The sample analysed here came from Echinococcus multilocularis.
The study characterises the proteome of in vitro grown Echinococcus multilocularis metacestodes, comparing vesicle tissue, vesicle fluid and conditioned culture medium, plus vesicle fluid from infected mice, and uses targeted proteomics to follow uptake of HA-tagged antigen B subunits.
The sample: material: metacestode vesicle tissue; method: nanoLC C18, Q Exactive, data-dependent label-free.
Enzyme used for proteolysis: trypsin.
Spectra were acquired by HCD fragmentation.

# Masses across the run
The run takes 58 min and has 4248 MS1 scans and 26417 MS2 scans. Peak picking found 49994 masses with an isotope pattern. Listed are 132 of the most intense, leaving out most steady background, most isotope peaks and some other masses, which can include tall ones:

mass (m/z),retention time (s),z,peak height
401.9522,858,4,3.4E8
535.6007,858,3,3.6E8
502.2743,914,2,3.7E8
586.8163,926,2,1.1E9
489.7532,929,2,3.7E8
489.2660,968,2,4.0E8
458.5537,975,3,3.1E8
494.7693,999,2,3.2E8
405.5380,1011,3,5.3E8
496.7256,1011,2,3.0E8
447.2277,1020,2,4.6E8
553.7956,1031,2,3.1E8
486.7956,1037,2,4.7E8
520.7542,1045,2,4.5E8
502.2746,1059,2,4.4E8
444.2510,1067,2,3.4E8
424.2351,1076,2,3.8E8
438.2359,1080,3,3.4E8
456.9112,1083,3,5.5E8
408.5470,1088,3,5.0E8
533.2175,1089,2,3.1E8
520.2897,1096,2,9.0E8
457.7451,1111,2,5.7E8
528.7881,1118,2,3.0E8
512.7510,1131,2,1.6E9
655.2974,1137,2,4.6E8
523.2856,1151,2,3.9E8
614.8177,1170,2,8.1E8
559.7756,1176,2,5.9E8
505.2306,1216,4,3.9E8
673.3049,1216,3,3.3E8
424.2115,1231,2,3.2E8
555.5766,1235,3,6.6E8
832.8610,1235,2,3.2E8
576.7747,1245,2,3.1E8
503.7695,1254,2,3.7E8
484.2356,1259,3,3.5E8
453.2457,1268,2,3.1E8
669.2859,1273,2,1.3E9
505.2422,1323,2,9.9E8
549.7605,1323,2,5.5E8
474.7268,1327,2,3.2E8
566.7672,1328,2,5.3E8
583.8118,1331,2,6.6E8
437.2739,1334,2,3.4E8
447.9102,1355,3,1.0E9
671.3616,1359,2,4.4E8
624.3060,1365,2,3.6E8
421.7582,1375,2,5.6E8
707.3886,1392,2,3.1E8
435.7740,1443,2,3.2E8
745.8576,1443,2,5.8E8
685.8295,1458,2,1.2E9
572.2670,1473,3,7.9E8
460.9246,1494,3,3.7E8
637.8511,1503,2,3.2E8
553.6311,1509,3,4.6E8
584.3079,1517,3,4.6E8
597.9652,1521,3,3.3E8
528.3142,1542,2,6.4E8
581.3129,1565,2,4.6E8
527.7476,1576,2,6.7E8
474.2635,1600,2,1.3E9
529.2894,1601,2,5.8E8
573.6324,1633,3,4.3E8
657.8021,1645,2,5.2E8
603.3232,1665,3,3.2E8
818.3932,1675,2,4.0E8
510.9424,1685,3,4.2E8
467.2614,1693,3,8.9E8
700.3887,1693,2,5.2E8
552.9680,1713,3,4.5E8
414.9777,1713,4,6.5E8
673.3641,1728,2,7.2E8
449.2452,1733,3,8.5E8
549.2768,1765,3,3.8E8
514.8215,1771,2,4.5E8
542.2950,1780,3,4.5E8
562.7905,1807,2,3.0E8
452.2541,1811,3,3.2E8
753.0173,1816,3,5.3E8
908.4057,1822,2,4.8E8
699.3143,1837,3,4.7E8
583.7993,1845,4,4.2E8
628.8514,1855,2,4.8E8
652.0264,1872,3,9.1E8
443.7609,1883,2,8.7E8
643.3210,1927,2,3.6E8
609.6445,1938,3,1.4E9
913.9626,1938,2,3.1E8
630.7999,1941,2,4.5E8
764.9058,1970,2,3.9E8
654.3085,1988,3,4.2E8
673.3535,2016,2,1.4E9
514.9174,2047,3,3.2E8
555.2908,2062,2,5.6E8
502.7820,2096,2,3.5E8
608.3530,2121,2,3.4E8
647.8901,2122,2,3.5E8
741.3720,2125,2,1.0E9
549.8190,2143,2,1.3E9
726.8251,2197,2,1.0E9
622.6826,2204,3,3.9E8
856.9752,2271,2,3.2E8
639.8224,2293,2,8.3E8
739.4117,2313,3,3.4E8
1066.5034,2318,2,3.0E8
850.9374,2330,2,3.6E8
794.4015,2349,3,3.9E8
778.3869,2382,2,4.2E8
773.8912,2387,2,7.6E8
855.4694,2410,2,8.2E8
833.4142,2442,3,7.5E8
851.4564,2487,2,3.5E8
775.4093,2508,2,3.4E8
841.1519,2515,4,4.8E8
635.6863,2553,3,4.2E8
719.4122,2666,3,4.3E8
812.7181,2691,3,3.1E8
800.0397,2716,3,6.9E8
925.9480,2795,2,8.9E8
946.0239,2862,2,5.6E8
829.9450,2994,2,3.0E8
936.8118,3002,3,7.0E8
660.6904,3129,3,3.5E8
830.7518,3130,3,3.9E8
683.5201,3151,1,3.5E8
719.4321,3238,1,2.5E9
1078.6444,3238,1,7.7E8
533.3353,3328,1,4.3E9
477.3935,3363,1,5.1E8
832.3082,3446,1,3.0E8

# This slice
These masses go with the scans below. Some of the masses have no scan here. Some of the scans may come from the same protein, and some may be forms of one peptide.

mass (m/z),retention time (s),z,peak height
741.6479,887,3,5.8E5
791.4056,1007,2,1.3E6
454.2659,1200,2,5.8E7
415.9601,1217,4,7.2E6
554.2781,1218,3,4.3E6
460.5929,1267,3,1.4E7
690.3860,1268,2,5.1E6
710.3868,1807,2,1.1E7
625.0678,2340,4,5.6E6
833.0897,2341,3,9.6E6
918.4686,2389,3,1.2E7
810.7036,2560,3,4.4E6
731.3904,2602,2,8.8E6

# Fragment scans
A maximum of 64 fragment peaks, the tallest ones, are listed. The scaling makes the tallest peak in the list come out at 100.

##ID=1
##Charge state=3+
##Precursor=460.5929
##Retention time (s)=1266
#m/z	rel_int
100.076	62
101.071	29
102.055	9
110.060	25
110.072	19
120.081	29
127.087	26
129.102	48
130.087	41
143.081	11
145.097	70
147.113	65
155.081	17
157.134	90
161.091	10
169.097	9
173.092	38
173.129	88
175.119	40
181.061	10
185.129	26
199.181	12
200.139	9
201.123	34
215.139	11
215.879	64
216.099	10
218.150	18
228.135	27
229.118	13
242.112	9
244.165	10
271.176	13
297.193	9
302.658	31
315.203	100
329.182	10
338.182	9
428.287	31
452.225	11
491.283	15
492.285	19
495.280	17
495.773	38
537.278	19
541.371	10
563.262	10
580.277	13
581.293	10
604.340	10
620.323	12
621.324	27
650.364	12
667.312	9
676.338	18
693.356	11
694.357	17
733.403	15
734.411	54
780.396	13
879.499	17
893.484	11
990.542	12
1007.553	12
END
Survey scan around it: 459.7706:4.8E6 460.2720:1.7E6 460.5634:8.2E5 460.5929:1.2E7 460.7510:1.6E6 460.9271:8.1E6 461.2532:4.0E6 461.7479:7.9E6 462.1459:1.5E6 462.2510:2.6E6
Marked peaks: 147.113: y1 +K, 218.150: y2 +A, 315.203: y3 +P, 428.287: y4 +L, 541.371: y5 +I, 879.499: y8 +NSH, 604.340: y11++ +SIQ, 173.092: b2 +AT, 129.102: y1-H2O, 130.087: y1-NH3, 200.139: y2-H2O, 201.123: y2-NH3, 297.193: y3-H2O, 990.542: y9-NH3, 495.280: y9-H2O++, 495.773: y9-NH3++, 155.081: b2-H2O, 242.112: b3-H2O, 145.097: a2, 329.182: int. SIQ, 338.182: int. SHI, 452.225: int. NSHI, 101.071: imm(Q), 110.072: imm(H)
Peptide call: ATSIQNSHILPAK
Reliability: near certain, 99%
From: Proline--tRNA ligase (EmuJ_000520000, A0A068Y6M9)

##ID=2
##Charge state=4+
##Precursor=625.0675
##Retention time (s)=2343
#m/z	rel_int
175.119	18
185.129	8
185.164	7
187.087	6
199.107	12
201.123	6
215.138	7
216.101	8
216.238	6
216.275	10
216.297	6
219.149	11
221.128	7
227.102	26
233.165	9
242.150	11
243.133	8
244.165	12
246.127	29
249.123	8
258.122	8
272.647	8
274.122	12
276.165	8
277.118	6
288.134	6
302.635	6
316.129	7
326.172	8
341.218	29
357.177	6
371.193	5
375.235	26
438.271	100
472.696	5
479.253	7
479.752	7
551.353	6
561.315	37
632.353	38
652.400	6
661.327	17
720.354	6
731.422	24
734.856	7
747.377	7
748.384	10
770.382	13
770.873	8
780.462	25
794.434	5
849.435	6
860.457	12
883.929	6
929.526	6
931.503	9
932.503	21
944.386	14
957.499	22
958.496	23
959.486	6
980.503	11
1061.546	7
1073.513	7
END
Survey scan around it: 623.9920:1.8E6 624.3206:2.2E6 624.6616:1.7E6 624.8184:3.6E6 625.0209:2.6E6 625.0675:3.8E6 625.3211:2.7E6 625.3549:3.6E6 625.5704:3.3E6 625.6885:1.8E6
Marked peaks: 175.119: y1 +R, 276.165: y2 +T, 375.235: y3 +V, 561.315: y4 +W, 632.353: y5 +A, 731.422: y6 +V, 860.457: y7 +E, 957.499: y8 +P, 479.253: y8++, 242.150: b3 +GAL, 371.193: b4 +E, 661.327: b12++, 734.856: b13++ +F, 770.382: b14++ +A, 272.647: y4-NH3++, 959.486: b18-H2O++, 326.172: int. PEV, 479.752: y8++ 13C, 958.496: y8 13C
Peptide call: GALEQEKEHIADFAPEVAWVTR via the M+1 peak
Reliability: near certain, 99%
From: Proline--tRNA ligase (EmuJ_000520000, A0A068Y6M9)

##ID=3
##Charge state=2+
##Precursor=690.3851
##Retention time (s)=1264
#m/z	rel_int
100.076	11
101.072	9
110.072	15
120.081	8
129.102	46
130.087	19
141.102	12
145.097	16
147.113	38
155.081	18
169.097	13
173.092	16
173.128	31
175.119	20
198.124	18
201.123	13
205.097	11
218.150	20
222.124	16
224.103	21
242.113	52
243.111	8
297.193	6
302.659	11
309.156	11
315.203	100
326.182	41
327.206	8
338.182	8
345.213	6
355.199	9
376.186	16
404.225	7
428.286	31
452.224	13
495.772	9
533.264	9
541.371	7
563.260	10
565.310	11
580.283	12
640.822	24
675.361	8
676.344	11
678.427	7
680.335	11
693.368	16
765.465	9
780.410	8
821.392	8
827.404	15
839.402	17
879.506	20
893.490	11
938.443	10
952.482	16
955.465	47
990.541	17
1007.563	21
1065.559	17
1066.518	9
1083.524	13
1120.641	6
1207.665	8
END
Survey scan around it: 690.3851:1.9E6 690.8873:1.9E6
The same neutral mass as scan 1, at another charge and at about the same time. Recurring here: scan 1's b2, y1, y2, y3, y4, y5 and y8.
Marked peaks: 147.113: y1 +K, 218.150: y2 +A, 315.203: y3 +P, 428.286: y4 +L, 541.371: y5 +I, 678.427: y6 +H, 765.465: y7 +S, 879.506: y8 +N, 1007.563: y9 +Q, 1120.641: y10 +I, 1207.665: y11 +S, 173.092: b2 +AT, 839.402: b8, 952.482: b9 +I, 1065.559: b10 +L, 129.102: y1-H2O, 130.087: y1-NH3, 201.123: y2-NH3, 297.193: y3-H2O, 990.541: y9-NH3, 495.772: y9-NH3++, 155.081: b2-H2O, 242.113: b3-H2O, 355.199: b4-H2O, 821.392: b8-H2O, 145.097: a2, 141.102: int. PA-CO, 169.097: int. PA, 243.111: int. QN, 338.182: int. SHI, 452.224: int. NSHI, 101.072: imm(Q), 110.072: imm(H)
Peptide call: ATSIQNSHILPAK
Reliability: near certain, 99%
From: Proline--tRNA ligase (EmuJ_000520000, A0A068Y6M9)

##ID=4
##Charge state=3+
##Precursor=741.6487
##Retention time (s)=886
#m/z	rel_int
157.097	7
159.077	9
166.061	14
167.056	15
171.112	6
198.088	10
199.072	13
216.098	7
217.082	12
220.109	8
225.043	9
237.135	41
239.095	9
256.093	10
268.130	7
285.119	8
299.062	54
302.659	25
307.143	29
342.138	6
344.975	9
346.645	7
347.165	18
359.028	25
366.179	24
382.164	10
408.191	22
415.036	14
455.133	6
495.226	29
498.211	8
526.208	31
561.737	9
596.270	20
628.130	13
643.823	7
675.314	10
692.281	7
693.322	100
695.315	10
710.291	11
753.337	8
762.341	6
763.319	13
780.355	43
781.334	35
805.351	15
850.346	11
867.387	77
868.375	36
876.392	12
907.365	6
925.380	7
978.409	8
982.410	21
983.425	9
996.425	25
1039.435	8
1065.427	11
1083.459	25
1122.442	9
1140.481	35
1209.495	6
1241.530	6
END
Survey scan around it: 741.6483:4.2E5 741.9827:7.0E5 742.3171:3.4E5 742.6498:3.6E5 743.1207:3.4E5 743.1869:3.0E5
Marked peaks: 307.143: y2 +C[+57.0215]K, 408.191: y3 +T, 495.226: y4 +S, 596.270: y5 +T, 693.322: y6 +P, 347.165: y6++, 780.355: y7 +S, 867.387: y8 +S, 996.425: y9 +E, 1241.530: y12 +TGS, 237.135: b2 +VH, 366.179: b3 +E, 526.208: b4 +C[+57.0215], 710.291: b6 +PS, 781.334: b7 +A, 925.380: b9 +SG, 982.410: b10 +G, 1083.459: b11 +T, 1140.481: b12 +G, 675.314: y6-H2O, 762.341: y7-H2O, 978.409: y9-H2O, 692.281: b6-H2O, 346.645: b6-H2O++, 763.319: b7-H2O, 382.164: b7-H2O++, 850.346: b8-H2O, 907.365: b9-H2O, 561.737: b12-H2O++, 1209.495: b13-H2O, 498.211: a4, 753.337: a7, 159.077: int. SA, 198.088: int. ASG-H2O, 199.072: int. SE-H2O, 216.098: int. ASG, 217.082: int. SE
Peptide call: VHEC[+57.0215]PSASGGTGSESSPTSTC[+57.0215]K
Reliability: near certain, 99%
From: Ubiquitin conjugating enzyme E2 J1 (EmuJ_000406600, A0A068Y3U3)

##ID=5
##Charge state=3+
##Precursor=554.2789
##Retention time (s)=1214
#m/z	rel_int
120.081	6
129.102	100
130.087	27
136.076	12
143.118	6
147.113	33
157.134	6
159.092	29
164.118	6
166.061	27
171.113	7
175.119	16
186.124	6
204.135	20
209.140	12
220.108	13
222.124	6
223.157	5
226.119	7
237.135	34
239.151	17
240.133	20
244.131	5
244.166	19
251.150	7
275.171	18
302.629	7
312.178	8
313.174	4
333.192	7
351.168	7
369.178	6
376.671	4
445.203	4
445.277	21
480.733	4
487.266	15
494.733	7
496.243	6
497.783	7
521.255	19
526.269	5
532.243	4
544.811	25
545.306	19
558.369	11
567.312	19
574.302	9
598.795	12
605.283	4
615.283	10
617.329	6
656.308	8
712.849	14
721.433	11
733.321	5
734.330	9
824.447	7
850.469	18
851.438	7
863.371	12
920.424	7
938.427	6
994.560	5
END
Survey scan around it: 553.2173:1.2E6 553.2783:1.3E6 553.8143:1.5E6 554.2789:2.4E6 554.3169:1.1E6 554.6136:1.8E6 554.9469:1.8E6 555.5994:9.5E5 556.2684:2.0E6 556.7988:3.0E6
Marked peaks: 147.113: y1 +K, 333.192: y2 +W, 487.266: y4 +PG, 574.302: y5 +S, 598.795: y10++, 656.308: y11++ +D, 712.849: y12++ +L, 521.255: y13+++ +H, 237.135: b2 +VH, 494.733: b8++, 129.102: y1-H2O, 130.087: y1-NH3, 209.140: a2, 159.092: imm(W)
Peptide call: VHLDDRDHVSPGWK
Reliability: near certain, 99%
From: Proline--tRNA ligase (EmuJ_000520000, A0A068Y6M9)

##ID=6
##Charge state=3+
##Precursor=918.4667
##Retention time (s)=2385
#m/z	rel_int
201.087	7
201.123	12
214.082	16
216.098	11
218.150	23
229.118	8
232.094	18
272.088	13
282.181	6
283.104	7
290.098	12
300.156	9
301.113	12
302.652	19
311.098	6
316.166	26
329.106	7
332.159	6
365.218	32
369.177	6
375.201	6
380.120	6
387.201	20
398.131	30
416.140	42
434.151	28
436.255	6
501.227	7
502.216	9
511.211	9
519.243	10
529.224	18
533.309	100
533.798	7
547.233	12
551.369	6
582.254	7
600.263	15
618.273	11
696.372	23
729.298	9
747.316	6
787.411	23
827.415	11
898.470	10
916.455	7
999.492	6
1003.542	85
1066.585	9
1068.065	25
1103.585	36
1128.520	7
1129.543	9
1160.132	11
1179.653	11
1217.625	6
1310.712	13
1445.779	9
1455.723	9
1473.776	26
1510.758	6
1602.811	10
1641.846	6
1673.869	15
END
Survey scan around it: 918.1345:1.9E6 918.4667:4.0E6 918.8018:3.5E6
Marked peaks: 218.150: y2 +AK, 365.218: y3 +F, 436.255: y4 +A, 533.309: y5 +P, 696.372: y6 +Y, 827.415: y7 +M, 1455.723: y13, 898.470: y16++ +ALR, 1003.542: y18++ +PI, 1068.065: y19++ +E, 1103.585: y20++ +A, 1160.132: y21++ +L, 232.094: b3 +SGS, 434.151: b5 +SD, 547.233: b6 +L, 618.273: b7 +A, 747.316: b8 +E, 201.123: y2-NH3, 214.082: b3-H2O, 301.113: b4-H2O, 416.140: b5-H2O, 529.224: b6-H2O, 600.263: b7-H2O, 729.298: b8-H2O, 519.243: a6, 201.087: int. AE, 229.118: int. DL, 272.088: int. SSD-H2O, 282.181: int. PIA, 290.098: int. SSD, 300.156: int. DLA, 316.166: int. PAF, 332.159: int. YPA, 387.201: int. PAFA, 551.369: int. PIALR
Peptide call: SGSSDLAEPIALRPTSETIMYPAFAK via the M+1 peak
Reliability: near certain, 99%
From: Proline--tRNA ligase (EmuJ_000520000, A0A068Y6M9)

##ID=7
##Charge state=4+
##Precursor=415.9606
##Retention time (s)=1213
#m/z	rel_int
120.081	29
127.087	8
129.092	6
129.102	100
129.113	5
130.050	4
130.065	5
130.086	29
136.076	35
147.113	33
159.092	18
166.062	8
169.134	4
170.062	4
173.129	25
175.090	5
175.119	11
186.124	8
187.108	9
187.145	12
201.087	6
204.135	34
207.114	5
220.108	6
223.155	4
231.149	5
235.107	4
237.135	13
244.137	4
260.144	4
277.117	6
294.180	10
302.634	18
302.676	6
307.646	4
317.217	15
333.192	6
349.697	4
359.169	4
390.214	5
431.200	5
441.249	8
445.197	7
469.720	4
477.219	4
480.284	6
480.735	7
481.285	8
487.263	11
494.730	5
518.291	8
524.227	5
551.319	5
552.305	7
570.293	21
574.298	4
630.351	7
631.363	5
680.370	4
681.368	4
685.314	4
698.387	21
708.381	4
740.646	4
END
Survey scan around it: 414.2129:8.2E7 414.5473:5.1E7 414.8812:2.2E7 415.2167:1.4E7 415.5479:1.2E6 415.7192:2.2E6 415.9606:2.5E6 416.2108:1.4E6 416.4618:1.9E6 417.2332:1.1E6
Same neutral mass as scan 5, at another charge and at about the same time. The peaks in common include scan 5's b2, b8++, y1, y2, y4 and y5.
Marked peaks: 147.113: y1 +K, 333.192: y2 +W, 390.214: y3 +G, 487.263: y4 +P, 244.137: y4++, 574.298: y5 +S, 237.135: b2 +VH, 494.730: b8++, 129.102: y1-H2O, 130.086: y1-NH3, 129.113: imm(R), 159.092: imm(W)
Peptide call: VHLDDRDHVSPGWK
Reliability: near certain, 99%
From: Proline--tRNA ligase (EmuJ_000520000, A0A068Y6M9)

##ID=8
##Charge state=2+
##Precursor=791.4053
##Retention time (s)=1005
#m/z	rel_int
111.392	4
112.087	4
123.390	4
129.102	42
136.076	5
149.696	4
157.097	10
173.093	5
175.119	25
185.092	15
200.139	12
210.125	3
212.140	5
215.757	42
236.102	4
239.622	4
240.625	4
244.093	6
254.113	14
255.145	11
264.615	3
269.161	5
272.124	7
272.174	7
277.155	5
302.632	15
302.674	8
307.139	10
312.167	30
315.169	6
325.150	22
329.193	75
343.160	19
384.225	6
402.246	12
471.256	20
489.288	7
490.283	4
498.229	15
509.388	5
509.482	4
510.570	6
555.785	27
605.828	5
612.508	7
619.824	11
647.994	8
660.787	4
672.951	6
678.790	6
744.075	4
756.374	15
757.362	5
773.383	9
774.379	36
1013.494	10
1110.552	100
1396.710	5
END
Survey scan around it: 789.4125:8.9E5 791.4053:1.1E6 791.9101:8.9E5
Marked peaks: 175.119: y1 +R, 402.246: y3 +QV, 1013.494: y9, 1110.552: y10 +P, 555.785: y10++, 619.824: y11++ +K, 1396.710: y13 +SA, 185.092: b2 +SP, 272.124: b3 +S, 343.160: b4 +A, 471.256: b5 +K, 254.113: b3-H2O, 325.150: b4-H2O, 157.097: a2, 315.169: a4, 384.225: int. PSAK, 112.087: imm(R-NH3)
Peptide call: SPSAKPPNSPTDQVR via the M+1 peak
Reliability: near certain, 99%
From: Ubiquitin conjugating enzyme E2 J1 (EmuJ_000406600, A0A068Y3U3)

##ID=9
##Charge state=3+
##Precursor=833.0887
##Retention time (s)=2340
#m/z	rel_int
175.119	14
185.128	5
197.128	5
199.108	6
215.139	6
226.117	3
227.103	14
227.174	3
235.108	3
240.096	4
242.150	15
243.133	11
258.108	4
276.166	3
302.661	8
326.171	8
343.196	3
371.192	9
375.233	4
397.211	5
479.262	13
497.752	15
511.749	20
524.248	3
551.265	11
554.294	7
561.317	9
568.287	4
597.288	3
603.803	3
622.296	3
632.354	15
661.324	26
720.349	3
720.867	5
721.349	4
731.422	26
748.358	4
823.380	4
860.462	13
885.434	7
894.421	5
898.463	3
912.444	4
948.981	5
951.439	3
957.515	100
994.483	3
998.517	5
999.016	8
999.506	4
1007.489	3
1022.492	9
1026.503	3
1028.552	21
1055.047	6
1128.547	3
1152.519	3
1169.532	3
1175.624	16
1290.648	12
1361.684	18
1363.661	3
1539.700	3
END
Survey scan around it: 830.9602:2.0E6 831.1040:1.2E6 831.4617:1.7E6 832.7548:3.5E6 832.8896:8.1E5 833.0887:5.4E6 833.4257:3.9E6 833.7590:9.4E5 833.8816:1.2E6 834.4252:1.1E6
Marked peaks: 175.119: y1 +R, 276.166: y2 +T, 375.233: y3 +V, 561.317: y4 +W, 632.354: y5 +A, 731.422: y6 +V, 860.462: y7 +E, 957.515: y8 +P, 479.262: y8++, 1028.552: y9 +A, 1175.624: y10 +F, 1290.648: y11 +D, 1361.684: y12 +A, 999.506: y17++, 242.150: b3 +GAL, 371.192: b4 +E, 885.434: b8, 1022.492: b9 +H, 511.749: b9++, 568.287: b10++ +I, 603.803: b11++ +A, 661.324: b12++ +D, 343.196: a4, 185.128: int. AL, 199.108: int. PE-CO, 215.139: int. LE-CO, 227.103: int. PE, 240.096: int. EQ-H2O, 243.133: int. LE, 258.108: int. EQ, 326.171: int. PEV, 397.211: int. APEV, 524.248: int. EKEH
Peptide call: GALEQEKEHIADFAPEVAWVTR via the M+1 peak
Reliability: near certain, 99%
From: Proline--tRNA ligase (EmuJ_000520000, A0A068Y6M9)

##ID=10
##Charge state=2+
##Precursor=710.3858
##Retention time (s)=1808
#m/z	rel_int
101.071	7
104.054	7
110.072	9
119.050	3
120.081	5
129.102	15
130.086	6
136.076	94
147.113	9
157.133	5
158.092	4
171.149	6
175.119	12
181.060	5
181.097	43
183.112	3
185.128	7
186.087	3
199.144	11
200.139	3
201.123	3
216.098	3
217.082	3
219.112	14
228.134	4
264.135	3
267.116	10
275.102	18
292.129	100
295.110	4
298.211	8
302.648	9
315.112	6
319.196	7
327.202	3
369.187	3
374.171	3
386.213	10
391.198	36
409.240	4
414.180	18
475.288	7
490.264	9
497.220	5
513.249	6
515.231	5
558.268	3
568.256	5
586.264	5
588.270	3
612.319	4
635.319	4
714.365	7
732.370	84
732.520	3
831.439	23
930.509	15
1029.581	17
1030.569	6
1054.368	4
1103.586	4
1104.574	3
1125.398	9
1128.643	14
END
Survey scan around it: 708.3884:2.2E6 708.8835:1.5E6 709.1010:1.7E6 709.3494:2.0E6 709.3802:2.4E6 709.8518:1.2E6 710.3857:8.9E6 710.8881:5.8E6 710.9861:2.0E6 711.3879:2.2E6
Marked peaks: 147.113: y1 +K, 319.196: y3 +TA, 475.288: y5 +GV, 635.319: y6 +C[+57.0215], 732.370: y7 +P, 831.439: y8 +V, 930.509: y9 +V, 1029.581: y10 +V, 1128.643: y11 +V, 292.129: b2 +YQ, 391.198: b3 +V, 490.264: b4 +V, 129.102: y1-H2O, 130.086: y1-NH3, 200.139: y2-H2O, 201.123: y2-NH3, 714.365: y7-H2O, 275.102: b2-NH3, 374.171: b3-NH3, 264.135: a2, 171.149: int. VV-CO, 199.144: int. VV, 228.134: int. QV, 298.211: int. VVV, 315.112: int. PC[+57.0215]G, 327.202: int. QVV, 414.180: int. VPC[+57.0215]G, 515.231: int. PC[+57.0215]GVT, 586.264: int. PC[+57.0215]GVTA, 101.071: imm(Q), 136.076: imm(Y)
Peptide call: YQVVVVPC[+57.0215]GVTAK
Reliability: near certain, 99%
From: Proline--tRNA ligase (EmuJ_000520000, A0A068Y6M9)

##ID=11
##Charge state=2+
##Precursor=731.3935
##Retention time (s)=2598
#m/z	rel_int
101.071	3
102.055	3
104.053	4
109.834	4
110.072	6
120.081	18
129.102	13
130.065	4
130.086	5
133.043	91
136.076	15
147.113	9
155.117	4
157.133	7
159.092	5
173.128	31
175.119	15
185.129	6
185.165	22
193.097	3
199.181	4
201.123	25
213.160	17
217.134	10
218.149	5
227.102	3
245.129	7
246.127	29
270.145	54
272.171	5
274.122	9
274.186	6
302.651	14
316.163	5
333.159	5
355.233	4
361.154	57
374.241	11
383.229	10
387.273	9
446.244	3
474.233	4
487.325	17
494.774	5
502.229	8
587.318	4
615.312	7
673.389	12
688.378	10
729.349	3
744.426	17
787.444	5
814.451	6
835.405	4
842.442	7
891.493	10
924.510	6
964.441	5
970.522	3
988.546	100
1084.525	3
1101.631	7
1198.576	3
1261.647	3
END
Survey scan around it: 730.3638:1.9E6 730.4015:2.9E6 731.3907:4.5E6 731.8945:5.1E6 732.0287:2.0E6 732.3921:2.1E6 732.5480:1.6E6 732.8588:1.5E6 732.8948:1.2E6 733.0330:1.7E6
Marked peaks: 147.113: y1 +K, 374.241: y4 +GGL, 487.325: y5 +L, 673.389: y7 +GE, 744.426: y8 +A, 891.493: y9 +F, 446.244: y9++, 988.546: y10 +P, 494.774: y10++, 1101.631: y11 +I, 1261.647: y12 +C[+57.0215], 201.123: b2 +SL, 361.154: b3 +C[+57.0215], 474.233: b4 +I, 129.102: y1-H2O, 130.086: y1-NH3, 173.128: a2, 333.159: a3, 217.134: int. PF-CO, 245.129: int. PF, 246.127: int. LC[+57.0215]-CO, 274.122: int. LC[+57.0215], 316.163: int. PFA, 502.229: int. PFAGE, 615.312: int. PFAGEL, 102.055: imm(E), 120.081: imm(F), 133.043: imm(C(cam))
Peptide call: SLC[+57.0215]IPFAGELGGLK
Reliability: near certain, 99%
From: Proline--tRNA ligase (EmuJ_000520000, A0A068Y6M9)

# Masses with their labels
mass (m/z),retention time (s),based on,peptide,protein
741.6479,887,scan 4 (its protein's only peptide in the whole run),VHEC[+57.0215]PSASGGTGSESSPTSTC[+57.0215]K,Ubiquitin conjugating enzyme E2 J1 (A0A068Y3U3) (rests on one peptide)
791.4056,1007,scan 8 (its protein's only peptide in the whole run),SPSAKPPNSPTDQVR via the M+1 peak,Ubiquitin conjugating enzyme E2 J1 (A0A068Y3U3) (rests on one peptide)
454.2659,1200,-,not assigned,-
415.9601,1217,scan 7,VHLDDRDHVSPGWK,Proline--tRNA ligase (A0A068Y6M9)
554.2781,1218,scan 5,VHLDDRDHVSPGWK,Proline--tRNA ligase (A0A068Y6M9)
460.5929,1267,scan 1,ATSIQNSHILPAK,Proline--tRNA ligase (A0A068Y6M9)
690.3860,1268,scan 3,ATSIQNSHILPAK,Proline--tRNA ligase (A0A068Y6M9)
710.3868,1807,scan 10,YQVVVVPC[+57.0215]GVTAK,Proline--tRNA ligase (A0A068Y6M9)
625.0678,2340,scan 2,GALEQEKEHIADFAPEVAWVTR via the M+1 peak,Proline--tRNA ligase (A0A068Y6M9)
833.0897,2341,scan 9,GALEQEKEHIADFAPEVAWVTR via the M+1 peak,Proline--tRNA ligase (A0A068Y6M9)
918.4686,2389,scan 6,SGSSDLAEPIALRPTSETIMYPAFAK via the M+1 peak,Proline--tRNA ligase (A0A068Y6M9)
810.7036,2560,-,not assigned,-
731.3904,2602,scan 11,SLC[+57.0215]IPFAGELGGLK,Proline--tRNA ligase (A0A068Y6M9)

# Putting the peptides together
- Scans 1, 2, 3, 5, 6, 7, 9, 10 and 11: 6 peptides of Proline--tRNA ligase (EmuJ_000520000, A0A068Y6M9). These scans cover residues 905-952, 1105-1117, 1145-1158, 1220-1232 and 1282-1295 of its 1325 residues.
- Scans 4 and 8: 2 peptides of Ubiquitin conjugating enzyme E2 J1 (EmuJ_000406600, A0A068Y3U3). These scans cover residues 289-325 of its 548 residues.